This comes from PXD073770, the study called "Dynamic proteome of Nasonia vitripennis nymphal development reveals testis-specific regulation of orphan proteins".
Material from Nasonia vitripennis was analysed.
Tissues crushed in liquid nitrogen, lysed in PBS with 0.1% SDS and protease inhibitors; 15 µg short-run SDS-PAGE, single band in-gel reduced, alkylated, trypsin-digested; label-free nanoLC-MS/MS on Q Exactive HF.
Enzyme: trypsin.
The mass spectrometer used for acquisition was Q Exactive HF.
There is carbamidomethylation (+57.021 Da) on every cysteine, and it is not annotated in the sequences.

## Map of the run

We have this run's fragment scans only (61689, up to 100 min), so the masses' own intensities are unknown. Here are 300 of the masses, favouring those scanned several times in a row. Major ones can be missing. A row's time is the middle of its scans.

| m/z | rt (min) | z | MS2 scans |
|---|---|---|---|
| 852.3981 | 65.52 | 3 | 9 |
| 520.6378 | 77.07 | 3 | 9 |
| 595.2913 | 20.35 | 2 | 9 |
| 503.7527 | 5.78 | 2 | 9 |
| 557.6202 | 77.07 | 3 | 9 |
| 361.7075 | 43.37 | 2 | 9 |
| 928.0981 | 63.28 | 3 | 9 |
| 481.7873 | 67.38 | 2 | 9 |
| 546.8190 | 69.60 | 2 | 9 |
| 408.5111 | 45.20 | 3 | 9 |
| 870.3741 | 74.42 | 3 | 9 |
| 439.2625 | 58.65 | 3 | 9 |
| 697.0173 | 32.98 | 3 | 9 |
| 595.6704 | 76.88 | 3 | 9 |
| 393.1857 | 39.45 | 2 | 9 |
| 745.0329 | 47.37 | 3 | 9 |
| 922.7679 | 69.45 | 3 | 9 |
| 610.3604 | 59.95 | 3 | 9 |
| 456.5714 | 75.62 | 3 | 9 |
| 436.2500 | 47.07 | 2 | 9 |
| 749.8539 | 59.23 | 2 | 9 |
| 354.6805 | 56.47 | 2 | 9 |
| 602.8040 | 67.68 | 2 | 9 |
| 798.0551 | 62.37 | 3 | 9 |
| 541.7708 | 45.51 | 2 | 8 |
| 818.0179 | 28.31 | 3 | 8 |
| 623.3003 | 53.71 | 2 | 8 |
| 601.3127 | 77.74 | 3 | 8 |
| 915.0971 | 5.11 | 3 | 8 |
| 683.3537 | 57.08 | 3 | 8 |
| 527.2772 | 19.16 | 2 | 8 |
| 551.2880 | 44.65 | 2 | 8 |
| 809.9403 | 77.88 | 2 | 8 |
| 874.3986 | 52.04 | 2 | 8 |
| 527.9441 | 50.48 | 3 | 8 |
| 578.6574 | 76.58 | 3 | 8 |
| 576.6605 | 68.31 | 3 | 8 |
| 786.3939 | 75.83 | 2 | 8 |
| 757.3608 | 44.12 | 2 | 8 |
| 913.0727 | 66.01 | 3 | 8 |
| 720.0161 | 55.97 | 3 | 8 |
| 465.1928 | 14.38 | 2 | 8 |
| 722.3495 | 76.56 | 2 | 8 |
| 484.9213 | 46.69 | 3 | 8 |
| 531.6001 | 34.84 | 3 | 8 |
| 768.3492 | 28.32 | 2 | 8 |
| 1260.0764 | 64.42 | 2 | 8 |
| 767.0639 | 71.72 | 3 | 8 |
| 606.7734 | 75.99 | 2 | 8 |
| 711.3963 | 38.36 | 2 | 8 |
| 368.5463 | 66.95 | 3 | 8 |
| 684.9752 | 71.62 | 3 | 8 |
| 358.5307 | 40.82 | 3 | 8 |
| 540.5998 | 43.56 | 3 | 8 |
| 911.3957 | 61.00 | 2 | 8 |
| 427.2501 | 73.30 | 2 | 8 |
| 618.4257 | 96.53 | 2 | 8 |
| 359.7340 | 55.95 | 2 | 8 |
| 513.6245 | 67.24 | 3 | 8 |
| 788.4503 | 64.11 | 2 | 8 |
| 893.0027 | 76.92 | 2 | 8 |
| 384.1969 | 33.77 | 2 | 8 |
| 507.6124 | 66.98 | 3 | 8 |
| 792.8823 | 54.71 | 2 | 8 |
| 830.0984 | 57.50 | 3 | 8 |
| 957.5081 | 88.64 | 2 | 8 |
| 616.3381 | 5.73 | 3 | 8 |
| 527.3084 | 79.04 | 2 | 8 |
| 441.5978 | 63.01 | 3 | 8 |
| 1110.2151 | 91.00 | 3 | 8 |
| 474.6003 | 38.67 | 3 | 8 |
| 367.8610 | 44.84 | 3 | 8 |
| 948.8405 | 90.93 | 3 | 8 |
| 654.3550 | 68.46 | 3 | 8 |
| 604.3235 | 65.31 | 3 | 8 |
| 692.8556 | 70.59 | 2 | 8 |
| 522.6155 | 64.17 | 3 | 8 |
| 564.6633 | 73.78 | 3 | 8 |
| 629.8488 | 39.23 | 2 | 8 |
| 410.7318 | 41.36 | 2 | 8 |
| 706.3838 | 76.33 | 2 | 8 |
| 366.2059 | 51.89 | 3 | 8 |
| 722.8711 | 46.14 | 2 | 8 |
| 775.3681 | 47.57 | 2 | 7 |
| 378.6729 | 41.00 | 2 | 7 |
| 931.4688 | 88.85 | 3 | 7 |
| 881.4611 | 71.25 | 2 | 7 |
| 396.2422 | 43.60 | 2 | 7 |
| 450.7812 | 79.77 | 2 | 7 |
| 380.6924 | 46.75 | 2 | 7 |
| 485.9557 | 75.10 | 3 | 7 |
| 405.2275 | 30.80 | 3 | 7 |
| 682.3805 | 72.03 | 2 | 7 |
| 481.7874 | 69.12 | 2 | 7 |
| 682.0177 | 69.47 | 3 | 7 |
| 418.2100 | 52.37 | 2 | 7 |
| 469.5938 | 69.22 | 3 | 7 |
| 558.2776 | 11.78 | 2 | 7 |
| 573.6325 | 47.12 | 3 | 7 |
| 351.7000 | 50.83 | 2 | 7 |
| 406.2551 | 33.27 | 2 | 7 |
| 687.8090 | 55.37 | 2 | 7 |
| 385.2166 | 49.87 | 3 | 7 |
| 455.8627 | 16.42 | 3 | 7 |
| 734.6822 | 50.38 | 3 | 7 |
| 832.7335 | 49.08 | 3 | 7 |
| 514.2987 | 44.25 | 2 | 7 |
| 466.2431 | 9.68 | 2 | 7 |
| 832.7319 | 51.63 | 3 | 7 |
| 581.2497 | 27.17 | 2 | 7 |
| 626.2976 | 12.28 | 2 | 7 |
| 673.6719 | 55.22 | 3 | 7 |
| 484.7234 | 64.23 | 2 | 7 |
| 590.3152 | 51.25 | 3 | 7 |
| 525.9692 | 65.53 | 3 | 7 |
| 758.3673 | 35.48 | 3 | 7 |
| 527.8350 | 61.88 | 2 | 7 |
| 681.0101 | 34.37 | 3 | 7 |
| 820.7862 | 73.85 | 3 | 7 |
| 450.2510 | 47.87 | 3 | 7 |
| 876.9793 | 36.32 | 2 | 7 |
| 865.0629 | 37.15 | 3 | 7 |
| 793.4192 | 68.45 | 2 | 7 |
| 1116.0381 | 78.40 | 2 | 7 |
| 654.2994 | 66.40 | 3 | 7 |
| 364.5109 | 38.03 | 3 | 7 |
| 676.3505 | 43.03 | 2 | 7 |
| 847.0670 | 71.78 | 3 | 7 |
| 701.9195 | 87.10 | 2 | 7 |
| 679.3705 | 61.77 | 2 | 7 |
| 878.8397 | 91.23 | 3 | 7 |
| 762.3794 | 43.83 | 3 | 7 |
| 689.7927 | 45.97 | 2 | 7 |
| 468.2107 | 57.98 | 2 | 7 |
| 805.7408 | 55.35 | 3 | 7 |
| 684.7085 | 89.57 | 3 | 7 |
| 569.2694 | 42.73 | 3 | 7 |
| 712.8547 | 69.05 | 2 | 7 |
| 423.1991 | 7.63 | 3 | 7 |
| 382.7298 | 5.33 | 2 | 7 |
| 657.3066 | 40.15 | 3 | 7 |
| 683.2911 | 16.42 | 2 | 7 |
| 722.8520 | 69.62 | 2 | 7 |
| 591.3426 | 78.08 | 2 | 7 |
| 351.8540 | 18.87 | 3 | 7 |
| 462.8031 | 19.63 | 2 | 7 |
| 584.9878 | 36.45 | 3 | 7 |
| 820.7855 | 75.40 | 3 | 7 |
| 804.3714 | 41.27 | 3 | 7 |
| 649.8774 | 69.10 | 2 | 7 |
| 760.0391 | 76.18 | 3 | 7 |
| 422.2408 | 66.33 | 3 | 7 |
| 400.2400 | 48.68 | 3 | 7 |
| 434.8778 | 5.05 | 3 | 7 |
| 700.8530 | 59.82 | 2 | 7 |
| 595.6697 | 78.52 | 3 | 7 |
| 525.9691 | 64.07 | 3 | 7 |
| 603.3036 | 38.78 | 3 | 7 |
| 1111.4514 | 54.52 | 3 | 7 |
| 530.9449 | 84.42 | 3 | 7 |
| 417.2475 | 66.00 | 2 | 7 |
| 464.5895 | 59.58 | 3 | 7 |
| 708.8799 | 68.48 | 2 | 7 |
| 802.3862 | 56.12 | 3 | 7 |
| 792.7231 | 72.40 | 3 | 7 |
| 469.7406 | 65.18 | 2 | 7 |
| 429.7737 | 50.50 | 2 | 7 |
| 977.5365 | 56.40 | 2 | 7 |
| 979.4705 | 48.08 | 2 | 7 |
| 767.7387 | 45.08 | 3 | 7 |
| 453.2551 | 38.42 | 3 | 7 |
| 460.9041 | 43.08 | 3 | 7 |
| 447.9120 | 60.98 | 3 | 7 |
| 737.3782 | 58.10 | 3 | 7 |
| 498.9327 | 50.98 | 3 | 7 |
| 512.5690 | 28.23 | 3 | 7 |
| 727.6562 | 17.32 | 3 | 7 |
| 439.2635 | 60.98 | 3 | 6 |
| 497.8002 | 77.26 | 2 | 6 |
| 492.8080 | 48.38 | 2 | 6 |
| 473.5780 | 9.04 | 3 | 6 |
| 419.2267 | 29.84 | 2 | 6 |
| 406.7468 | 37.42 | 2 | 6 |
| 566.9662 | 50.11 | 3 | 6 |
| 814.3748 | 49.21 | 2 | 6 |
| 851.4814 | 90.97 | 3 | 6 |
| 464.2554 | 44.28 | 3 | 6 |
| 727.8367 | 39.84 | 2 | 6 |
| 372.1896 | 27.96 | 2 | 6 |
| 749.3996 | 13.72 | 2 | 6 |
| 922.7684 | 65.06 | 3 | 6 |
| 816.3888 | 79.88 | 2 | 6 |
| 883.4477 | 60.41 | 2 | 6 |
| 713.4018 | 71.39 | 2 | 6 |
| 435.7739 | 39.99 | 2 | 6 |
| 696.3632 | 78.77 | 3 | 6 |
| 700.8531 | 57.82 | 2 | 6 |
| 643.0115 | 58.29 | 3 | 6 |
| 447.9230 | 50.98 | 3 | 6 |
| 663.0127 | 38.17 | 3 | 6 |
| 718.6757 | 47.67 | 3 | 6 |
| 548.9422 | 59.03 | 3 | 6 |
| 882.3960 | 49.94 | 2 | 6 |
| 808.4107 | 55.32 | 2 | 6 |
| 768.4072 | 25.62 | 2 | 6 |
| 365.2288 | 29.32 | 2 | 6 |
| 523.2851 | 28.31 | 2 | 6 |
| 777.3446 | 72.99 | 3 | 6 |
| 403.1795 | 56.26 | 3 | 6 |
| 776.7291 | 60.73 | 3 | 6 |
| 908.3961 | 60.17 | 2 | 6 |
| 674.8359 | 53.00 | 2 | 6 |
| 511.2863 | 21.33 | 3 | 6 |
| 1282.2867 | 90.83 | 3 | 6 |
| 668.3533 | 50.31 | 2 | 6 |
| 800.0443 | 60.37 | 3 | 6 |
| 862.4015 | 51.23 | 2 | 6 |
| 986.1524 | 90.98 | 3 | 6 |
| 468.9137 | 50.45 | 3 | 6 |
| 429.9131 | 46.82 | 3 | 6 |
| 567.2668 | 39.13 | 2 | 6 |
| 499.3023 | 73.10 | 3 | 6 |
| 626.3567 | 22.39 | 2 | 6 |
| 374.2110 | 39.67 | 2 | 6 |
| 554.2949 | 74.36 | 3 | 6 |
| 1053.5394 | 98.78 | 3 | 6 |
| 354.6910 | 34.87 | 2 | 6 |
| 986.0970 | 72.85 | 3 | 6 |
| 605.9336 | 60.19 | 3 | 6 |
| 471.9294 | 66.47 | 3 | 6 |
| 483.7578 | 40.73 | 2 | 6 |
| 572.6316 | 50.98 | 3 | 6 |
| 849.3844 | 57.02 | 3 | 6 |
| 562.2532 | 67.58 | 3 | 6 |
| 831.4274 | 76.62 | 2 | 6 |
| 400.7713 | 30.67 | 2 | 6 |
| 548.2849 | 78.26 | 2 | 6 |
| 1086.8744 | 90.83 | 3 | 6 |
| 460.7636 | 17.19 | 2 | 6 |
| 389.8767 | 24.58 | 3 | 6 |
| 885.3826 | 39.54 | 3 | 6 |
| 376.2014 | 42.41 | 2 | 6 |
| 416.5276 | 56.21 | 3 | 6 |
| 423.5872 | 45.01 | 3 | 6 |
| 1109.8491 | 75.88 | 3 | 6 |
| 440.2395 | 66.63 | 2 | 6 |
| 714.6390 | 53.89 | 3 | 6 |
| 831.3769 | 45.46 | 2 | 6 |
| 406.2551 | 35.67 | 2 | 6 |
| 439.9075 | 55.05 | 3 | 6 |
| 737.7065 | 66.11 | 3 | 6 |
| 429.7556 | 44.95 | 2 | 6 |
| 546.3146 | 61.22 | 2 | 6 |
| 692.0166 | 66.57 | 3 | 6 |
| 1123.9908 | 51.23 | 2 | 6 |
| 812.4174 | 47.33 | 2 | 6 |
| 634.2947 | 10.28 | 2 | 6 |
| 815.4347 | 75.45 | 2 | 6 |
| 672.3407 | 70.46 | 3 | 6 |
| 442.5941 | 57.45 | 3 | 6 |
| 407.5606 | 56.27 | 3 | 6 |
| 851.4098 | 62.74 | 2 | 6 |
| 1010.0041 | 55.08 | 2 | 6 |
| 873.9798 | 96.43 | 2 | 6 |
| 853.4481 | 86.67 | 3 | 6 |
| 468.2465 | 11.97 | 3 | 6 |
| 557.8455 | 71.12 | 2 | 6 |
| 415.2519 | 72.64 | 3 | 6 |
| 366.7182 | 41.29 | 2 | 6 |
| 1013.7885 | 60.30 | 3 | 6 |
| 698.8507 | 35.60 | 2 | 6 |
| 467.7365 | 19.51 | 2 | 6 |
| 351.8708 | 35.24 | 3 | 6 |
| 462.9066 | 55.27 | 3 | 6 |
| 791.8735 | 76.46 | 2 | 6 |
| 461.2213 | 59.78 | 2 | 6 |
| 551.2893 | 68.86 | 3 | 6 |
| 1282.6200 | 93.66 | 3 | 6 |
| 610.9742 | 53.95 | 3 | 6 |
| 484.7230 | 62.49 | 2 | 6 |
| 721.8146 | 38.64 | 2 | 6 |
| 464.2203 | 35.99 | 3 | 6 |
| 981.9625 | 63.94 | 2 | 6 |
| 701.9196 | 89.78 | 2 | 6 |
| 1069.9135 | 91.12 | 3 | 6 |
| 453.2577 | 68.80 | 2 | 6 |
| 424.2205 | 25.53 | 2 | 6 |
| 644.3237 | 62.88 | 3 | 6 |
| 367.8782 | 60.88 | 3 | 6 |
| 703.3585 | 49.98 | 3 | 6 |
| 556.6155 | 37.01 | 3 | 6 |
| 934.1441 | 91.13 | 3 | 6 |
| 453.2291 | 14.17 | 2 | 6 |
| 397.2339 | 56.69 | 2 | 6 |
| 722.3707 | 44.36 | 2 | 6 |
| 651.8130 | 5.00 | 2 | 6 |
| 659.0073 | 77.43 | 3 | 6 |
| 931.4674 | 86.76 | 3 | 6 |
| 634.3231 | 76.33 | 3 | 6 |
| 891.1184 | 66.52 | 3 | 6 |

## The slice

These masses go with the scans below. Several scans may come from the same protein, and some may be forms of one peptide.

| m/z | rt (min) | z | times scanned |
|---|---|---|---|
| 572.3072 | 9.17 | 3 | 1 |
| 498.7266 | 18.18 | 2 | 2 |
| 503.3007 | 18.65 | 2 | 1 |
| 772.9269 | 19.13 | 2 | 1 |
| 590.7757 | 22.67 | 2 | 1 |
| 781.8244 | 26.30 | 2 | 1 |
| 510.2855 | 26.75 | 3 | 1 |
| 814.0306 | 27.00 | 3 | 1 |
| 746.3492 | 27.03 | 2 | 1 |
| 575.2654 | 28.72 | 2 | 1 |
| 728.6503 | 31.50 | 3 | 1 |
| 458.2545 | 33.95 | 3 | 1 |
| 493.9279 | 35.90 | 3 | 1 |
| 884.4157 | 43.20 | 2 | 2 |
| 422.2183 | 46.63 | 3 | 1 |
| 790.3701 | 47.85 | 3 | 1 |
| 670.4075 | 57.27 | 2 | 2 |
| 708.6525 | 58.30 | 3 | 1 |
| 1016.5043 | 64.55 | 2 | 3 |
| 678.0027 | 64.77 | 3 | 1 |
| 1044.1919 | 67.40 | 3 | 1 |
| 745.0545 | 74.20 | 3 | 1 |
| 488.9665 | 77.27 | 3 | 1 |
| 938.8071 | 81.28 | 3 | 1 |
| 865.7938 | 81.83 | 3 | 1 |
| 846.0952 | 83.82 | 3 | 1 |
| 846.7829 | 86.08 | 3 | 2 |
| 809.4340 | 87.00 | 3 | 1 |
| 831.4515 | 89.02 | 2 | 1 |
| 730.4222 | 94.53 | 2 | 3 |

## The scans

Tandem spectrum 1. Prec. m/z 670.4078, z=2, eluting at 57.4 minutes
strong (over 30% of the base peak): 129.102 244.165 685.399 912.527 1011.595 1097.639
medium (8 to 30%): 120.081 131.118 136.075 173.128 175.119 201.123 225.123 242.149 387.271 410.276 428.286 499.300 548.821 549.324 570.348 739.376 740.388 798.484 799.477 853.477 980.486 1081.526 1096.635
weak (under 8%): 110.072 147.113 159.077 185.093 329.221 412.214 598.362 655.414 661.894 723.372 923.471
Peaks accounted for:
| m/z | ion |
|---|---|
| 175.119 | y1 +R |
| 499.300 | y4 +PNL |
| 598.362 | y5 +V |
| 685.399 | y6 +S |
| 798.484 | y7 +I |
| 912.527 | y8 +N |
| 1011.595 | y9 +V |
| 570.348 | y10++ +K |
| 201.123 | b2 +SL |
| 329.221 | b3 +K |
| 428.286 | b4 +V |
| 655.414 | b6 +NI |
| 410.276 | b4-H2O |
| 173.128 | a2 |
| 661.894 | precursor-NH3++ |
Candidate sequences:
1) SLKVNISVPNLR | confident, 99%
Protein: RRM domain-containing protein (A0A7M7QUZ2)

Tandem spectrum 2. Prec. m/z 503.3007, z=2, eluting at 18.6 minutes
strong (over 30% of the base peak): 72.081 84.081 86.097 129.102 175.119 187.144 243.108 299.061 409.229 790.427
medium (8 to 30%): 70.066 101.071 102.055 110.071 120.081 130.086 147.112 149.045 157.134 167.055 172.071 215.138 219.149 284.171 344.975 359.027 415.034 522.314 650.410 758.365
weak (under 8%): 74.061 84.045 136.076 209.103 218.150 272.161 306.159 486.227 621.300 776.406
Peaks accounted for:
| m/z | ion |
|---|---|
| 175.119 | y1 +R |
| 409.229 | y3 +PH |
| 522.314 | y4 +I |
| 650.410 | y5 +K |
| 172.071 | b2 +GN |
| 243.108 | b3 +A |
| 70.066 | P immonium |
| 84.081 | K-NH3 immonium |
| 86.097 | L/I immonium |
| 110.071 | H immonium |
Candidate sequences:
1) GNALKIPHR | confident, 99%
Protein: Uncharacterized protein (107981147, A0A7M7J0H0)

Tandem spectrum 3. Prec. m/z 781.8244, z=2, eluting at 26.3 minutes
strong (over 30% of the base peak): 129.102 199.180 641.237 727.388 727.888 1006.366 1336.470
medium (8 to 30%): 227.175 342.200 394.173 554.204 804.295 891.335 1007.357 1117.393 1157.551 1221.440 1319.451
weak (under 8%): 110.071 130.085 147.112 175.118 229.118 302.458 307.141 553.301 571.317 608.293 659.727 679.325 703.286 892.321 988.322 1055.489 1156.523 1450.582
Peaks accounted for:
| m/z | ion |
|---|---|
| 147.112 | y1 +K |
| 307.141 | y2 +C |
| 394.173 | y3 +S |
| 554.204 | y4 +C |
| 641.237 | y5 +S |
| 804.295 | y6 +Y |
| 891.335 | y7 +S |
| 1006.366 | y8 +D |
| 1221.440 | y10 +SQ |
| 1336.470 | y11 +D |
| 227.175 | b2 +II |
| 342.200 | b3 +D |
| 129.102 | y1-H2O |
| 130.085 | y1-NH3 |
| 1117.393 | y9-NH3 |
| 1319.451 | y11-NH3 |
| 659.727 | y11-H2O++ |
| 199.180 | a2 |
| 229.118 | internal-ID |
Candidate sequences:
1) IIDSQDSYSCSCK | confident, 99%
Protein: C-type lectin domain-containing protein (100115253, A0A7M7Q8L2)

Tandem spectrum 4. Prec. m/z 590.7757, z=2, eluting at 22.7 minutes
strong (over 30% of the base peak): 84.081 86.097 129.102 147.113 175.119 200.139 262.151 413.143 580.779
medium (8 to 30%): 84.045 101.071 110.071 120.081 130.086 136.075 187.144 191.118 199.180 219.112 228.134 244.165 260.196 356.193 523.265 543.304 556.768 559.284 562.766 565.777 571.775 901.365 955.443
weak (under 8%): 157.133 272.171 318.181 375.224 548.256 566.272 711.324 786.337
Peaks accounted for: none made
Candidate sequences: no peptide assigned

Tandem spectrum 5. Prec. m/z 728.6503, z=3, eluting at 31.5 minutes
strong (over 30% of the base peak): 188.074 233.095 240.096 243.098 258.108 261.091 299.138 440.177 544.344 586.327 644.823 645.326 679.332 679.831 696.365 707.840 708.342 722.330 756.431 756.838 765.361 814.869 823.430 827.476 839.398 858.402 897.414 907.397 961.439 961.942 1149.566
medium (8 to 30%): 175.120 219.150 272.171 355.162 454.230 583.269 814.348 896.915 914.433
Peaks accounted for:
| m/z | ion |
|---|---|
| 839.398 | y15++ |
| 896.915 | y16++ +D |
| 961.439 | y17++ +E |
| 261.091 | b2 +ME |
| 233.095 | a2 |
| 897.414 | y16++ iso1 |
| 961.942 | y17++ iso1 |
Candidate sequences:
1) MEEDCEDNPHGHITSLAVK as its M+2 isotope | possible, 50%
2) MEEDCEDN(+0.98)PHGHITSLAVK as its M+1 isotope | unlikely, 10%
3) other | possible, 40%
A deamidated peptide is hard to tell from a heavier isotope of the unmodified one.
Protein: N-terminal amino-acid N(alpha)-acetyltransferase NatA (A0A7M7QN92), if the peptide is right

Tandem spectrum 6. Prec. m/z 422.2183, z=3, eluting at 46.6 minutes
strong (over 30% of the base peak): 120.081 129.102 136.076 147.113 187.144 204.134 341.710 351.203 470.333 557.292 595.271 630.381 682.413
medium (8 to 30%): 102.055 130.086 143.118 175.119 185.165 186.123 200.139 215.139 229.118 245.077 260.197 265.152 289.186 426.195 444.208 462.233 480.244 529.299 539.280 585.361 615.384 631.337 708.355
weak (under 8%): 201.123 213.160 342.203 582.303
Peaks accounted for:
| m/z | ion |
|---|---|
| 147.113 | y1 +K |
| 204.134 | y2 +G |
| 351.203 | y3 +F |
| 480.244 | y4 +E |
| 595.271 | y5 +D |
| 708.355 | y6 +L |
| 186.123 | b2 +GK |
| 444.208 | b4 +EE |
| 557.292 | b5 +I |
| 129.102 | y1-H2O |
| 130.086 | y1-NH3 |
| 462.233 | y4-H2O |
| 426.195 | b4-H2O |
| 539.280 | b5-H2O |
| 529.299 | a5 |
| 342.203 | internal-ILD |
| 102.055 | E immonium |
| 120.081 | F immonium |
Candidate sequences:
1) GKEEILDEFGK | confident, 99%
Protein: RRM domain-containing protein (A0A7M7QUZ2)

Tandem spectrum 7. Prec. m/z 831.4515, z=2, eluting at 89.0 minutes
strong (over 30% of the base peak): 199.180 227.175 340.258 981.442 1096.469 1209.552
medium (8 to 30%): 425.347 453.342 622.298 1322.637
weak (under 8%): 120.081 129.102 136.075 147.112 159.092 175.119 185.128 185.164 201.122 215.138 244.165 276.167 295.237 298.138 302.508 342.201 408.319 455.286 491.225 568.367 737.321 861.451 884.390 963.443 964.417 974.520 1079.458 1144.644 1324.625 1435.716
Peaks accounted for:
| m/z | ion |
|---|---|
| 175.119 | y1 +R |
| 622.298 | y5 |
| 737.321 | y6 +D |
| 884.390 | y7 +F |
| 981.442 | y8 +P |
| 491.225 | y8++ |
| 1096.469 | y9 +D |
| 1209.552 | y10 +L |
| 1322.637 | y11 +I |
| 1435.716 | y12 +L |
| 227.175 | b2 +LL |
| 340.258 | b3 +L |
| 453.342 | b4 +I |
| 964.417 | y8-NH3 |
| 199.180 | a2 |
| 425.347 | a4 |
| 201.122 | internal-SL |
| 342.201 | internal-ILD |
| 455.286 | internal-LILD |
| 120.081 | F immonium |
Candidate sequences:
1) LLLILDPFDCSSLR | confident, 99%
Protein: Uncharacterized protein (107981147, A0A7M7J0H0)

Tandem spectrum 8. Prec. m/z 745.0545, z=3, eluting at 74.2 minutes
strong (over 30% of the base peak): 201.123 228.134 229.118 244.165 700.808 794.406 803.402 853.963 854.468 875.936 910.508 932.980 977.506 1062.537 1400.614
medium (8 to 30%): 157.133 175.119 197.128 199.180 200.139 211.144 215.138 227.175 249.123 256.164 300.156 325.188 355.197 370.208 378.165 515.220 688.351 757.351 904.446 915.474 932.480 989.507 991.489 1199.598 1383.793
Peaks accounted for:
| m/z | ion |
|---|---|
| 244.165 | y2 +PK |
| 688.351 | y6 |
| 915.474 | y8 +QV |
| 1062.537 | y9 +F |
| 1199.598 | y10 +H |
| 794.406 | y14++ |
| 875.936 | y15++ +Y |
| 932.480 | y16++ +L |
| 989.507 | y17++ +N |
| 256.164 | b3 +AAL |
| 370.208 | b4 +N |
| 355.197 | y3-H2O |
| 904.446 | b9-NH3 |
| 932.980 | y16++ iso1 |
Candidate sequences:
1) AALNLYTSSLHFQVSEVEPK | probable, 90%
Protein: N-terminal amino-acid N(alpha)-acetyltransferase NatA (A0A7M7QN92)

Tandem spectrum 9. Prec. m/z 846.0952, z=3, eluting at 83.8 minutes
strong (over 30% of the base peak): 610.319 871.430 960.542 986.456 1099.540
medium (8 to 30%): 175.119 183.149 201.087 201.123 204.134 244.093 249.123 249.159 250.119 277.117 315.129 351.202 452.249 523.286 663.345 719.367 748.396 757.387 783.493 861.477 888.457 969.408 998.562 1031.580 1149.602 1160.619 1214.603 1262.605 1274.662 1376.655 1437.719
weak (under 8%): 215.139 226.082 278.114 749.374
Peaks accounted for:
| m/z | ion |
|---|---|
| 204.134 | y2 +GK |
| 351.202 | y3 +F |
| 452.249 | y4 +T |
| 523.286 | y5 +A |
| 610.319 | y6 +S |
| 757.387 | y7 +F |
| 871.430 | y8 +N |
| 986.456 | y9 +D |
| 1099.540 | y10 +I |
| 1262.605 | y11 +Y |
| 1376.655 | y12 +N |
| 277.117 | b2 +FE |
| 861.477 | b7 |
| 960.542 | b8 +V |
| 1031.580 | b9 +A |
| 1160.619 | b10 +E |
| 1274.662 | b11 +N |
| 1437.719 | b12 +Y |
| 719.367 | b12++ |
| 249.123 | a2 |
| 201.087 | internal-AE |
| 215.139 | internal-TL |
| 226.082 | internal-EN-H2O |
| 244.093 | internal-EN |
| 250.119 | internal-NY-CO |
| 278.114 | internal-NY |
| 315.129 | internal-AEN |
Candidate sequences:
1) FETLKEIVAENYIDNFSATFGK | confident, 99%
Protein: Uncharacterized protein (107981147, A0A7M7J0H0)

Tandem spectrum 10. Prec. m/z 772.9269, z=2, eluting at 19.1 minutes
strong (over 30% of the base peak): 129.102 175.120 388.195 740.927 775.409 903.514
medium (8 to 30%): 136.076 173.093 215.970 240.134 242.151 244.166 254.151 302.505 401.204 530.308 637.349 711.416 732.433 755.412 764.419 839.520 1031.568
Peaks accounted for:
| m/z | ion |
|---|---|
| 175.120 | y1 +R |
| 775.409 | y6 |
| 903.514 | y7 +K |
| 1031.568 | y8 +Q |
| 637.349 | y10++ +EL |
| 173.093 | b2 +AT |
| 401.204 | b4 +VE |
| 711.416 | y6-CH4SO |
| 254.151 | b3-H2O |
| 244.166 | a3 |
| 740.927 | precursor-CH4SO++ |
| 764.419 | precursor-NH3++ |
| 242.151 | internal-LQ |
Candidate sequences:
1) ATVELQKPVEM(+15.99)KR | confident, 99%
Protein: Uncharacterized protein (107981147, A0A7M7J0H0)

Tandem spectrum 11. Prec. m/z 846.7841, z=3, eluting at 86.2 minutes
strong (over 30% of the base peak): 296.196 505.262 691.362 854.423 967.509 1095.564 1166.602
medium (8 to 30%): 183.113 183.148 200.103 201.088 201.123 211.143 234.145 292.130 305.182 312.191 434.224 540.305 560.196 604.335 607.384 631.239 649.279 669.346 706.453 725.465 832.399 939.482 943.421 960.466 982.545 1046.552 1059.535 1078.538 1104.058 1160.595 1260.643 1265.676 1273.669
Peaks accounted for:
| m/z | ion |
|---|---|
| 234.145 | y2 +SK |
| 305.182 | y3 +A |
| 434.224 | y4 +E |
| 505.262 | y5 +A |
| 604.335 | y6 +V |
| 691.362 | y7 +S |
| 854.423 | y8 +Y |
| 967.509 | y9 +L |
| 1095.564 | y10 +Q |
| 1166.602 | y11 +A |
| 1265.676 | y12 +V |
| 201.123 | b2 +VT |
| 982.545 | b9 |
| 1273.669 | b11 +YQ |
| 1078.538 | y10-NH3 |
| 1104.058 | y20-H2O++ |
| 183.113 | b2-H2O |
| 296.196 | b3-H2O |
| 607.384 | b6-H2O |
| 706.453 | b7-H2O |
| 183.148 | internal-LP-CO |
| 200.103 | internal-AQ |
| 201.088 | internal-AE |
| 211.143 | internal-LP |
| 292.130 | internal-YQ |
| 312.191 | internal-TLP |
| 540.305 | internal-PLTVE |
| 669.346 | internal-PLTVEE |
Candidate sequences:
1) VTLPLTVEEYQVAQLYSVAEASK | confident, 99%
Protein: Phosphatidylinositol transfer protein N-terminal domain-containing protein (100118122, A0A7M7GCT6)

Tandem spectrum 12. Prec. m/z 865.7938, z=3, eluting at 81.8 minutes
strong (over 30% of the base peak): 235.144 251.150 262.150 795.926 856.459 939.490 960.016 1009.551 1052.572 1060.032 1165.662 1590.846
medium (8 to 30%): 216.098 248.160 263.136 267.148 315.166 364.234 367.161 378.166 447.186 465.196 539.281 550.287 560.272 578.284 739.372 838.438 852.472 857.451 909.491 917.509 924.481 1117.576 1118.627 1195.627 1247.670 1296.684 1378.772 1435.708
Peaks accounted for:
| m/z | ion |
|---|---|
| 262.150 | y2 +SR |
| 739.372 | y6 |
| 838.438 | y7 +V |
| 939.490 | y8 +T |
| 1052.572 | y9 +I |
| 1165.662 | y10 +L |
| 1378.772 | y13 +GGV |
| 1590.846 | y15 +PD |
| 795.926 | y15++ |
| 852.472 | y16++ +L |
| 909.491 | y17++ +N |
| 960.016 | y18++ +T |
| 1009.551 | y19++ +V |
| 263.136 | b2 +VY |
| 378.166 | b3 +D |
| 465.196 | b4 +S |
| 578.284 | b5 +I |
| 447.186 | b4-H2O |
| 560.272 | b5-H2O |
| 235.144 | a2 |
| 550.287 | a5 |
| 216.098 | internal-TN |
| 315.166 | internal-VTN |
| 539.281 | internal-PDGGVL |
Candidate sequences:
1) VYDSIVTNLPDGGVLITVAYKDSR | confident, 99%
Protein: Uncharacterized protein (107981147, A0A7M7J0H0)
Looks chimeric with: IHINPGMFTAAFTTAVIYREDTK/3 at m/z 866.11, with y2 248.160, b2 251.150, b3 364.234, y7 924.481, y10 1195.627, y11 1296.684

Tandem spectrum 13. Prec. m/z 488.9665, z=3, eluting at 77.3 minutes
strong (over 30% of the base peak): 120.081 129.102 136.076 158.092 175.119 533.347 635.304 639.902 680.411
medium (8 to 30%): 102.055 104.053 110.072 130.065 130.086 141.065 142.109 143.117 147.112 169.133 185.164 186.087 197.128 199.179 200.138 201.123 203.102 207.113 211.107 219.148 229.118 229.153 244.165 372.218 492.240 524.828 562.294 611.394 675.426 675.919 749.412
Peaks accounted for:
| m/z | ion |
|---|---|
| 175.119 | y1 +R |
| 533.347 | y9++ |
| 611.394 | y11++ +GV |
| 639.902 | y12++ +G |
| 675.426 | y13++ +A |
| 186.087 | b2 +NA |
| 158.092 | a2 |
Candidate sequences:
1) NAGGVPALINLLRR as its M+1 isotope | probable, 90%
Protein: Catenin delta-2 (A0A7M7QYM6)

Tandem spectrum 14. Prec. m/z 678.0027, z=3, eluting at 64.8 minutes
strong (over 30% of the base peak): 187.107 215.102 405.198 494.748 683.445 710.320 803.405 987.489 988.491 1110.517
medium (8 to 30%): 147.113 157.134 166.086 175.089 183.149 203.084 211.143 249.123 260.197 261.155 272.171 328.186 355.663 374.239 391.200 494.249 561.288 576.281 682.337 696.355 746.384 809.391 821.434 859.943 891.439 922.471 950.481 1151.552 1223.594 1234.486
Peaks accounted for:
| m/z | ion |
|---|---|
| 147.113 | y1 +K |
| 260.197 | y2 +L |
| 561.288 | y5 +DAD |
| 821.434 | y7 +FL |
| 950.481 | y8 +E |
| 1110.517 | y9 +C |
| 1223.594 | y10 +I |
| 710.320 | b6 |
| 355.663 | b6++ |
| 809.391 | b7 +V |
| 405.198 | b7++ |
| 922.471 | b8 +I |
Candidate sequences:
1) ETGREHVICEFLDADLK | probable, 90%
Protein: Uncharacterized protein (107981147, A0A7M7J0H0)

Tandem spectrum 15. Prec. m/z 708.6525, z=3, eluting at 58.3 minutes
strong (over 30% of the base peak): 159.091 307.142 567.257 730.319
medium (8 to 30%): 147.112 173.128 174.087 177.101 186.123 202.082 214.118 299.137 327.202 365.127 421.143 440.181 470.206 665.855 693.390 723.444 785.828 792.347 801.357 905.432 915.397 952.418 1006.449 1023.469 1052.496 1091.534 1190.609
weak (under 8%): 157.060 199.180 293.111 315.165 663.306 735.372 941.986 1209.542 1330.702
Peaks accounted for:
| m/z | ion |
|---|---|
| 147.112 | y1 +K |
| 307.142 | y2 +C |
| 470.206 | y3 +Y |
| 567.257 | y4 +P |
| 730.319 | y5 +Y |
| 801.357 | y6 +A |
| 915.397 | y7 +N |
| 202.082 | b2 +NS |
| 315.165 | b3 +L |
| 1023.469 | b9 |
| 1209.542 | b10 +W |
| 1006.449 | b9-NH3 |
| 174.087 | a2 |
| 159.091 | W immonium |
Candidate sequences:
1) NSLEIHEEAWNAYPYCK | confident, 99%
Protein: Phosphatidylinositol transfer protein N-terminal domain-containing protein (100118122, A0A7M7GCT6)
Looks chimeric with: GFCFLEYESHK/2 at m/z 708.82, with b3 365.127, y5 663.306, y6 792.347, y7 905.432, y8 1052.496

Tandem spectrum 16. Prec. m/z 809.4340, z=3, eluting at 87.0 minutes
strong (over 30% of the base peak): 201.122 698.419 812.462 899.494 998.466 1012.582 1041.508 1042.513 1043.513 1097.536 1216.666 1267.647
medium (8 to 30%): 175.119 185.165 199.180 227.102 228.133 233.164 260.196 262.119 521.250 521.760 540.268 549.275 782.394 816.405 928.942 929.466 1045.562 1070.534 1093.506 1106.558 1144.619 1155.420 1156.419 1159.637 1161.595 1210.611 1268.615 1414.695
Peaks accounted for:
| m/z | ion |
|---|---|
| 260.196 | y2 +IK |
| 698.419 | y6 |
| 812.462 | y7 +N |
| 899.494 | y8 +S |
| 1012.582 | y9 +L |
| 1159.637 | y10 +F |
| 1216.666 | y11 +G |
| 782.394 | b6 |
| 998.466 | b8 +SE |
| 1097.536 | b9 +V |
| 549.275 | b9++ |
| 1210.611 | b10 +I |
| 1267.647 | b11 +G |
| 1414.695 | b12 +F |
| 540.268 | b9-H2O++ |
| 201.122 | internal-LS |
| 228.133 | internal-NL |
Candidate sequences:
1) WRDPNLSEVIGFLSNPNNIIK | confident, 99%
Protein: Catenin delta-2 (A0A7M7QYM6)

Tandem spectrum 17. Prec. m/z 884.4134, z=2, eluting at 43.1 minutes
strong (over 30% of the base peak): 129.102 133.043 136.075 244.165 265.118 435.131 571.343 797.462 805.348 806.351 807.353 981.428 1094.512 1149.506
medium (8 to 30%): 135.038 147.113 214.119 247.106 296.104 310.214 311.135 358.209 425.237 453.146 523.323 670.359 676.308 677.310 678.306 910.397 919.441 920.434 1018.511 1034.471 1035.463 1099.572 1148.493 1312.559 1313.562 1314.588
Peaks accounted for: none made
Candidate sequences: unassigned

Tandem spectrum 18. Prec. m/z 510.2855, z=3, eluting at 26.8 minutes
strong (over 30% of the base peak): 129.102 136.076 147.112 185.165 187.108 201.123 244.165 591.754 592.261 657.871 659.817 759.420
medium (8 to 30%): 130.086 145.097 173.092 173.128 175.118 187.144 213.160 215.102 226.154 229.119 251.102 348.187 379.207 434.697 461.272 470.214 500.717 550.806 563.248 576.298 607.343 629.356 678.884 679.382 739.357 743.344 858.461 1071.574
Relative to scan 10, this peptide measures about 16.00 Da lighter. The peaks in common include scan 10's b2 and y1. Shifted by that mass, divided by the ion's charge: that scan's y6 to 759.420, y10++ to 629.356.
Peaks accounted for:
| m/z | ion |
|---|---|
| 175.118 | y1 +R |
| 759.420 | y6 |
| 629.356 | y10++ |
| 678.884 | y11++ +V |
| 173.092 | b2 +AT |
| 145.097 | a2 |
| 244.165 | a3 |
| 679.382 | y11++ iso1 |
Candidate sequences:
1) ATVELQKPVEMKR | likely, 70%
2) other | unlikely, 30%
Protein: Uncharacterized protein (107981147, A0A7M7J0H0), if the peptide is right

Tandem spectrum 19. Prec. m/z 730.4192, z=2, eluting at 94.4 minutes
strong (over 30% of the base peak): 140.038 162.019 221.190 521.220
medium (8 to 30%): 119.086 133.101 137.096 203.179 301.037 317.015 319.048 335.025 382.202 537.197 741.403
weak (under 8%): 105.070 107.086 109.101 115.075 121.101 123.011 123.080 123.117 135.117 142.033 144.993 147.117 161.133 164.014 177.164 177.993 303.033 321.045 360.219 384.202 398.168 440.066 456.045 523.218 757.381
Peaks accounted for: none made
Candidate sequences: unassigned

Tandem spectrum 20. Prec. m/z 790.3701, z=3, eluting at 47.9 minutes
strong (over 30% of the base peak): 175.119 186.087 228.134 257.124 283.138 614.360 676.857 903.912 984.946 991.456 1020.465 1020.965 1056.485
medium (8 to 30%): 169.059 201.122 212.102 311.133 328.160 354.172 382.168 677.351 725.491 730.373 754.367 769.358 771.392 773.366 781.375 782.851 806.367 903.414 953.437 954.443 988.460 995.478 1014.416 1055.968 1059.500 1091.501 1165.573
Peaks accounted for:
| m/z | ion |
|---|---|
| 614.360 | y5 |
| 991.456 | y8 +M(+15.99)DD |
| 782.851 | y12++ |
| 903.414 | y14++ +LQ |
| 984.946 | y15++ +Y |
| 1020.465 | y16++ +A |
| 1091.501 | y18++ +AA |
| 186.087 | b2 +AN |
| 257.124 | b3 +A |
| 328.160 | b4 +A |
| 988.460 | y16-CH4SO++ |
| 1059.500 | y18-CH4SO++ |
| 169.059 | b2-NH3 |
| 311.133 | b4-NH3 |
| 382.168 | b5-NH3 |
| 212.102 | internal-PN |
| 903.912 | y14++ iso1 |
| 1020.965 | y16++ iso1 |
Candidate sequences:
1) ANAAAYLQHLCYM(+15.99)DDPNKQK as its M+2 isotope | probable, 90%
Protein: Catenin delta-2 (A0A7M7QYM6)

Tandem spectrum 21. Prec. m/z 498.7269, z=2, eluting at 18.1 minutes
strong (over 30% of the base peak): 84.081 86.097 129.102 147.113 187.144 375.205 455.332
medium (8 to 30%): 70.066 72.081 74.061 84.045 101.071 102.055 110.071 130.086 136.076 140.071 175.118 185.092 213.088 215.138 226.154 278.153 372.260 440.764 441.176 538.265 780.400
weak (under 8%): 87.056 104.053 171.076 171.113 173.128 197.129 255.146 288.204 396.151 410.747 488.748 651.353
Peaks accounted for:
| m/z | ion |
|---|---|
| 147.113 | y1 +K |
| 278.153 | y2 +M |
| 375.205 | y3 +P |
| 538.265 | y4 +Y |
| 129.102 | y1-H2O |
| 130.086 | y1-NH3 |
| 213.088 | b2-H2O |
| 441.176 | b4-H2O |
| 102.055 | a1 |
| 70.066 | P immonium |
| 74.061 | T immonium |
| 84.045 | E-H2O immonium |
| 84.081 | K-NH3 immonium |
| 87.056 | N immonium |
| 104.053 | M immonium |
| 136.076 | Y immonium |
Candidate sequences:
1) ETNNYPMK | confident, 99%
Protein: Uncharacterized protein (107981147, A0A7M7J0H0)

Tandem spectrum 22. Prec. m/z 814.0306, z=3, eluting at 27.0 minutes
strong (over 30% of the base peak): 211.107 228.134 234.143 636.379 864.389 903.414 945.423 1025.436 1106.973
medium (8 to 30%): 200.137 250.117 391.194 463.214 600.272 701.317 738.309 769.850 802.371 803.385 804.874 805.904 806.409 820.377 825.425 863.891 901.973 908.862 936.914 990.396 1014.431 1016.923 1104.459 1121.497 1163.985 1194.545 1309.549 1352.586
Peaks accounted for:
| m/z | ion |
|---|---|
| 234.143 | y2 +SK |
| 463.214 | y4 +ND |
| 600.272 | y5 +H |
| 701.317 | y6 +T |
| 802.371 | y7 +T |
| 903.414 | y8 +T |
| 1194.545 | y10 +YQ |
| 1309.549 | y11 +D |
| 769.850 | y13++ +TK |
| 820.377 | y14++ +T |
| 863.891 | y15++ +S |
| 945.423 | y16++ +Y |
| 1025.436 | y17++ +C |
| 1106.973 | y18++ +Y |
| 1163.985 | y19++ +N |
| 228.134 | b2 +IN |
| 391.194 | b3 +Y |
| 1014.431 | y9-NH3 |
| 936.914 | y16-NH3++ |
| 1016.923 | y17-NH3++ |
| 211.107 | b2-NH3 |
| 200.137 | a2 |
| 864.389 | y15++ iso1 |
Candidate sequences:
1) INYCYSTTKDYQTTTHNDSK | confident, 99%
Protein: Uncharacterized protein (107981147, A0A7M7J0H0)

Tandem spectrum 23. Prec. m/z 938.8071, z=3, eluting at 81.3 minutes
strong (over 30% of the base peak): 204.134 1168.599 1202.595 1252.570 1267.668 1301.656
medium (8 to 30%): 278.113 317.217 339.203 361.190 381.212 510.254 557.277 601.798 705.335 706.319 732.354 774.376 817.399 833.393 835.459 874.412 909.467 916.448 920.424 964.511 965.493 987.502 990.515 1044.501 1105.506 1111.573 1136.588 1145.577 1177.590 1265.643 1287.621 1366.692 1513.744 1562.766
Peaks accounted for:
| m/z | ion |
|---|---|
| 204.134 | y2 +GK |
| 317.217 | y3 +I |
| 835.459 | y7 |
| 964.511 | y8 +E |
| 1111.573 | y9 +F |
| 1168.599 | y10 +G |
| 1267.668 | y11 +V |
| 278.113 | b2 +YN |
| 706.319 | b6 |
| 916.448 | b8 +PI |
| 1044.501 | b9 +Q |
| 774.376 | b13++ |
| 339.203 | internal-PIQ |
Candidate sequences:
1) YNDQGKPIQLENFVGFENQYLIGK | probable, 90%
Protein: Uncharacterized protein (107981147, A0A7M7J0H0)
Looks chimeric with: RANNTPYGLSAGVFTENLNTALEFSK/3 at m/z 938.81, with y3 381.212, y4 510.254, b5 557.277, b8 874.412, y8 909.467, b9 987.502, y10 1136.588, b12 1202.595, b13 1301.656, y13 1513.744

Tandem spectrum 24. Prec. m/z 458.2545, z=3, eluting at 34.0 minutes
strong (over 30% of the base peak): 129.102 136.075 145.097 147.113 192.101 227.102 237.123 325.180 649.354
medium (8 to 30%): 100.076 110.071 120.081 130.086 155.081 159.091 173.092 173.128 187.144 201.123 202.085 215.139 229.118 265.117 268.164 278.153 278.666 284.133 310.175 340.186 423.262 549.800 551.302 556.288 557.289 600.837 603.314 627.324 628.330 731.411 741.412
Compared with scan 10, the neutral mass is about 172.10 Da lighter. The peaks in common include that scan's b2. Moved by the same mass, divided by the ion's charge: that scan's y6 to 603.314 (y5 here), y7 to 731.411 (y6 here), y10++ to 551.302 (y9++ here).
Peaks accounted for:
| m/z | ion |
|---|---|
| 147.113 | y1 +K |
| 278.153 | y2 +M |
| 603.314 | y5 +PVE |
| 731.411 | y6 +K |
| 551.302 | y9++ +ELQ |
| 600.837 | y10++ +V |
| 173.092 | b2 +AT |
| 129.102 | y1-H2O |
| 130.086 | y1-NH3 |
| 155.081 | b2-H2O |
| 145.097 | a2 |
Candidate sequences:
1) ATVELQKPVEMK | confident, 99%
Protein: Uncharacterized protein (107981147, A0A7M7J0H0)

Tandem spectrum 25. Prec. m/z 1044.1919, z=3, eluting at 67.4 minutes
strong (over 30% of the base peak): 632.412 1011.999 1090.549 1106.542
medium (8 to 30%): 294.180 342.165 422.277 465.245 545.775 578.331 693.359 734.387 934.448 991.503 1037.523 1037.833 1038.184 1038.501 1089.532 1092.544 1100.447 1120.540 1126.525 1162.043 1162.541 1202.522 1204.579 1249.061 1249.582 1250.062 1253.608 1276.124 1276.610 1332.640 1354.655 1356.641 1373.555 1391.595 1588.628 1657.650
Peaks accounted for:
| m/z | ion |
|---|---|
| 294.180 | y2 +FK |
| 422.277 | y3 +K |
| 632.412 | y5 +PI |
| 1120.540 | y9 |
| 1011.999 | y17++ |
| 1126.525 | y19++ +ND |
| 1162.043 | y20++ +A |
| 1276.124 | y22++ +DI |
| 1332.640 | y23++ +I |
| 465.245 | b4 |
| 578.331 | b5 +I |
| 693.359 | b6 +D |
| 991.503 | b9 +IAN |
| 1106.542 | b10 +D |
| 1249.061 | b22++ |
| 1089.532 | b10-NH3 |
| 1037.523 | precursor-H2O+++ |
| 1037.833 | precursor-NH3+++ |
| 1162.541 | y20++ iso1 |
Candidate sequences:
1) EVVHIDIANDPITNADYKEDEDPIKFK as its M+2 isotope | probable, 90%
Protein: Phosphatidylinositol transfer protein N-terminal domain-containing protein (100118122, A0A7M7GCT6)

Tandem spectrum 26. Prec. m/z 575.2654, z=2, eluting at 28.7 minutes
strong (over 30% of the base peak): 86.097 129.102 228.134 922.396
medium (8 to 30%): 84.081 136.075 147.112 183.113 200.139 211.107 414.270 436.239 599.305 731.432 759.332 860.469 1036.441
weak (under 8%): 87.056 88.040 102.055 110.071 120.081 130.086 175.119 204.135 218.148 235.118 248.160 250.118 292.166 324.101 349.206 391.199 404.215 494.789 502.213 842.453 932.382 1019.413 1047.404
Peaks accounted for:
| m/z | ion |
|---|---|
| 147.112 | y1 +K |
| 248.160 | y2 +T |
| 349.206 | y3 +T |
| 436.239 | y4 +S |
| 599.305 | y5 +Y |
| 759.332 | y6 +C |
| 922.396 | y7 +Y |
| 1036.441 | y8 +N |
| 228.134 | b2 +IN |
| 391.199 | b3 +Y |
| 129.102 | y1-H2O |
| 130.086 | y1-NH3 |
| 1019.413 | y8-NH3 |
| 211.107 | b2-NH3 |
| 200.139 | a2 |
| 324.101 | internal-YC |
| 84.081 | K-NH3 immonium |
| 86.097 | L/I immonium |
| 87.056 | N immonium |
| 136.075 | Y immonium |
Candidate sequences:
1) INYCYSTTK | confident, 99%
Protein: Uncharacterized protein (107981147, A0A7M7J0H0)

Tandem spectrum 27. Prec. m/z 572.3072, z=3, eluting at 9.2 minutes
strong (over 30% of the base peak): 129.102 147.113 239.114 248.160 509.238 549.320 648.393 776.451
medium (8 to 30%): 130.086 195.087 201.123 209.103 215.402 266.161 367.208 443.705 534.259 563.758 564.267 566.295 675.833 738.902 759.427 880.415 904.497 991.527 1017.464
Peaks accounted for:
| m/z | ion |
|---|---|
| 147.113 | y1 +K |
| 248.160 | y2 +T |
| 549.320 | y5 +TTV |
| 648.393 | y6 +V |
| 776.451 | y7 +Q |
| 904.497 | y8 +Q |
| 991.527 | y9 +S |
| 738.902 | y13++ |
| 239.114 | b2 +TH |
| 367.208 | b3 +K |
| 534.259 | b9++ |
| 129.102 | y1-H2O |
| 130.086 | y1-NH3 |
| 266.161 | y5-H2O++ |
| 759.427 | y7-NH3 |
| 675.833 | b12-H2O++ |
| 566.295 | precursor-H2O+++ |
| 201.123 | internal-VT |
Candidate sequences:
1) THKQQTSQQVTTVTK | confident, 99%
Protein: Catenin delta-2 (A0A7M7QYM6)

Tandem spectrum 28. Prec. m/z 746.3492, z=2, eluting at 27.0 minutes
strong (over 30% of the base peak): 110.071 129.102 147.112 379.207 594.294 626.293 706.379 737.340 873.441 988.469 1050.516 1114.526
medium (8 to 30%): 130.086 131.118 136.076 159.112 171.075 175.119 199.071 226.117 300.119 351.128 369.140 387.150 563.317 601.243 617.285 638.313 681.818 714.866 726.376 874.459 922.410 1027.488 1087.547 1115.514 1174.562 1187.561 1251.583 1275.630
Peaks accounted for:
| m/z | ion |
|---|---|
| 147.112 | y1 +K |
| 563.317 | y5 |
| 726.376 | y6 +Y |
| 873.441 | y7 +F |
| 988.469 | y8 +D |
| 1087.547 | y9 +V |
| 1174.562 | y10 +S |
| 1275.630 | y11 +T |
| 638.313 | y11++ |
| 681.818 | y12++ +S |
| 129.102 | y1-H2O |
| 130.086 | y1-NH3 |
| 199.071 | b2-H2O |
| 300.119 | b3-H2O |
| 387.150 | b4-H2O |
| 601.243 | b6-H2O |
| 737.340 | precursor-H2O++ |
| 136.076 | Y immonium |
Candidate sequences:
1) ESTSVDFYSSNKK | confident, 99%
Protein: N-terminal amino-acid N(alpha)-acetyltransferase NatA (A0A7M7QN92)

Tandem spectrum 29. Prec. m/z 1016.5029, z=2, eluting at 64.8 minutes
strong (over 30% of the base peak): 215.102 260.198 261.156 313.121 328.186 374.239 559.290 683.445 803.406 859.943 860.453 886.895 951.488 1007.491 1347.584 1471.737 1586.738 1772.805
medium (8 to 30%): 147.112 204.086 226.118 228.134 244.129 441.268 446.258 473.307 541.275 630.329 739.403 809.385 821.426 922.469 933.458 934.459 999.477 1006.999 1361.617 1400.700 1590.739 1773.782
Same neutral mass as scan 14, at another charge and at about the same time. Shared peaks include scan 14's b7, b8, y1, y2 and y7.
Peaks accounted for:
| m/z | ion |
|---|---|
| 147.112 | y1 +K |
| 260.198 | y2 +L |
| 446.258 | y4 +AD |
| 821.426 | y7 +FLD |
| 809.385 | b7 |
| 922.469 | b8 +I |
| 1586.738 | b13 |
| 1772.805 | b15 +AD |
| 886.895 | b15++ |
| 933.458 | y8-NH3 |
| 1007.491 | precursor-H2O++ |
| 934.459 | y8-NH3 iso1 |
Candidate sequences:
1) ETGREHVICEFLDADLK | likely, 70%
2) DVLIYHKQEHDLNIM(+15.99)F as its M+1 isotope | unlikely, 10%
3) other | unlikely, 20%
Another sequence also explains some of the peaks.
Protein: Uncharacterized protein (107981147, A0A7M7J0H0), if the peptide is right

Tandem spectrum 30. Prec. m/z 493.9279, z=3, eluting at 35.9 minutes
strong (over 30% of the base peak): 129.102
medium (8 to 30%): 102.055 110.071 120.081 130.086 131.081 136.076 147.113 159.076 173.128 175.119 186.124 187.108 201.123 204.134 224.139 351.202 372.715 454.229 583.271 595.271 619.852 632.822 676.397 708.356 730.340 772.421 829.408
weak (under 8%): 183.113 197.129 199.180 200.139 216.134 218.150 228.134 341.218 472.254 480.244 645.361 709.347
Relative to scan 6, this peptide measures about 215.13 Da heavier. Recurring here: that scan's y1, y2, y3, y4, y5 and y6. Moved by the same mass: that scan's b5 to 772.421 (b7 here).
Peaks accounted for:
| m/z | ion |
|---|---|
| 147.113 | y1 +K |
| 204.134 | y2 +G |
| 351.202 | y3 +F |
| 480.244 | y4 +E |
| 595.271 | y5 +D |
| 708.356 | y6 +L |
| 632.822 | y11++ |
| 216.134 | b2 +SK |
| 772.421 | b7 |
| 129.102 | y1-H2O |
| 130.086 | y1-NH3 |
| 186.124 | y2-H2O |
| 187.108 | y2-NH3 |
| 102.055 | E immonium |
| 120.081 | F immonium |
Candidate sequences:
1) SKGKEEILDEFGK | confident, 99%
Protein: RRM domain-containing protein (A0A7M7QUZ2)

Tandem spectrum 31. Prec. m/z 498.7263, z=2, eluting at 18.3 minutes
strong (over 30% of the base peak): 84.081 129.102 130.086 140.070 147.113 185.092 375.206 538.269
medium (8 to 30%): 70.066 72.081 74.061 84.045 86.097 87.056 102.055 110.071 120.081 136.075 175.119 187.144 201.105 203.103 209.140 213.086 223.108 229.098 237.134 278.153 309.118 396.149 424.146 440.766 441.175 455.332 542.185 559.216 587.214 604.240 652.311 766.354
Same precursor as scan 21 and at about the same time. Recurring here: that scan's y1, y2, y3 and y4.
Peaks accounted for:
| m/z | ion |
|---|---|
| 147.113 | y1 +K |
| 278.153 | y2 +M |
| 375.206 | y3 +P |
| 538.269 | y4 +Y |
| 652.311 | y5 +N |
| 766.354 | y6 +N |
| 129.102 | y1-H2O |
| 130.086 | y1-NH3 |
| 213.086 | b2-H2O |
| 441.175 | b4-H2O |
| 604.240 | b5-H2O |
| 102.055 | a1 |
| 203.103 | a2 |
| 201.105 | internal-PM-CO |
| 229.098 | internal-PM |
| 70.066 | P immonium |
| 74.061 | T immonium |
| 84.045 | E-H2O immonium |
| 84.081 | K-NH3 immonium |
| 87.056 | N immonium |
| 136.075 | Y immonium |
Candidate sequences:
1) ETNNYPMK | confident, 99%
Protein: Uncharacterized protein (107981147, A0A7M7J0H0)

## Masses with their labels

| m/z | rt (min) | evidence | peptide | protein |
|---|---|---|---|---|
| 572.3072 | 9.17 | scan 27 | THKQQTSQQVTTVTK | Catenin delta-2 (A0A7M7QYM6) |
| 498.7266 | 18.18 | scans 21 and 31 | ETNNYPMK | Uncharacterized protein (A0A7M7J0H0) |
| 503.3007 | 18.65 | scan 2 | GNALKIPHR | Uncharacterized protein (A0A7M7J0H0) |
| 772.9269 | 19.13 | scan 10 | ATVELQKPVEM(+15.99)KR | Uncharacterized protein (A0A7M7J0H0) |
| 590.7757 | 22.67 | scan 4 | unlabelled | - |
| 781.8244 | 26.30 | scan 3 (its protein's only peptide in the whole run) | IIDSQDSYSCSCK | C-type lectin domain-containing protein (A0A7M7Q8L2) (rests on one peptide) |
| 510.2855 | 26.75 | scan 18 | ATVELQKPVEMKR (uncertain) | Uncharacterized protein (A0A7M7J0H0), if the peptide is right |
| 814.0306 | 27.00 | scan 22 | INYCYSTTKDYQTTTHNDSK | Uncharacterized protein (A0A7M7J0H0) |
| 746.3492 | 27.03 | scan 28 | ESTSVDFYSSNKK | N-terminal amino-acid N(alpha)-acetyltransferase NatA (A0A7M7QN92) |
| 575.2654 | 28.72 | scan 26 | INYCYSTTK | Uncharacterized protein (A0A7M7J0H0) |
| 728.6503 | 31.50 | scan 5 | MEEDCEDNPHGHITSLAVK as its M+2 isotope (uncertain) | N-terminal amino-acid N(alpha)-acetyltransferase NatA (A0A7M7QN92), if the peptide is right |
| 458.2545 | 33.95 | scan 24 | ATVELQKPVEMK | Uncharacterized protein (A0A7M7J0H0) |
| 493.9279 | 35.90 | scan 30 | SKGKEEILDEFGK | RRM domain-containing protein (A0A7M7QUZ2) |
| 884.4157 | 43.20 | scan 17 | unlabelled | - |
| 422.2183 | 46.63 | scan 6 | GKEEILDEFGK | RRM domain-containing protein (A0A7M7QUZ2) |
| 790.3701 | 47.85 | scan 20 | ANAAAYLQHLCYM(+15.99)DDPNKQK as its M+2 isotope | Catenin delta-2 (A0A7M7QYM6) |
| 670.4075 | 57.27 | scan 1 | SLKVNISVPNLR | RRM domain-containing protein (A0A7M7QUZ2) |
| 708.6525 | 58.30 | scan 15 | NSLEIHEEAWNAYPYCK | Phosphatidylinositol transfer protein N-terminal domain-containing protein (A0A7M7GCT6) |
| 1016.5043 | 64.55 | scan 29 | ETGREHVICEFLDADLK (uncertain) | Uncharacterized protein (A0A7M7J0H0), if the peptide is right |
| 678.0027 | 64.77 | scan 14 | ETGREHVICEFLDADLK | Uncharacterized protein (A0A7M7J0H0) |
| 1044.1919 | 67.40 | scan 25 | EVVHIDIANDPITNADYKEDEDPIKFK as its M+2 isotope | Phosphatidylinositol transfer protein N-terminal domain-containing protein (A0A7M7GCT6) |
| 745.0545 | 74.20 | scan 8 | AALNLYTSSLHFQVSEVEPK | N-terminal amino-acid N(alpha)-acetyltransferase NatA (A0A7M7QN92) |
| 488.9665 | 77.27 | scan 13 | NAGGVPALINLLRR as its M+1 isotope | Catenin delta-2 (A0A7M7QYM6) |
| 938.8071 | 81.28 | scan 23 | YNDQGKPIQLENFVGFENQYLIGK | Uncharacterized protein (A0A7M7J0H0) |
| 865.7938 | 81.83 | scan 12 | VYDSIVTNLPDGGVLITVAYKDSR | Uncharacterized protein (A0A7M7J0H0) |
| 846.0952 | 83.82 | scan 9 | FETLKEIVAENYIDNFSATFGK | Uncharacterized protein (A0A7M7J0H0) |
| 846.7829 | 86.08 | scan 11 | VTLPLTVEEYQVAQLYSVAEASK | Phosphatidylinositol transfer protein N-terminal domain-containing protein (A0A7M7GCT6) |
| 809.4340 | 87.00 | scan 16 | WRDPNLSEVIGFLSNPNNIIK | Catenin delta-2 (A0A7M7QYM6) |
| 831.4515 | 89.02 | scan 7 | LLLILDPFDCSSLR | Uncharacterized protein (A0A7M7J0H0) |
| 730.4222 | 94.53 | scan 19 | unlabelled | - |

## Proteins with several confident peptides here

- Scans 1, 6 and 30: 3 peptides of RRM domain-containing protein (A0A7M7QUZ2). These scans cover residues 309-320 and 329-341 of its 652 residues.
- Scans 2, 7, 9, 10, 12, 14, 21, 22, 23, 24, 26 and 31: 11 peptides of Uncharacterized protein (107981147, A0A7M7J0H0). These scans cover residues 120-133, 167-199, 231-272, 276-292 and 295-339 of its 410 residues. Scans 18 and 29 may belong here too.
- Scans 8 and 28: 2 peptides of N-terminal amino-acid N(alpha)-acetyltransferase NatA (A0A7M7QN92). These scans cover residues 141-160 and 187-199 of its 205 residues. Scan 5 may belong here too.
- Scans 11, 15 and 25: 3 peptides of Phosphatidylinositol transfer protein N-terminal domain-containing protein (100118122, A0A7M7GCT6). These scans cover residues 8-30, 84-100 and 143-169 of its 271 residues.
- Scans 13, 16, 20 and 27: 4 peptides of Catenin delta-2 (A0A7M7QYM6). These scans cover residues 82-96, 336-376 and 423-436 of its 1005 residues.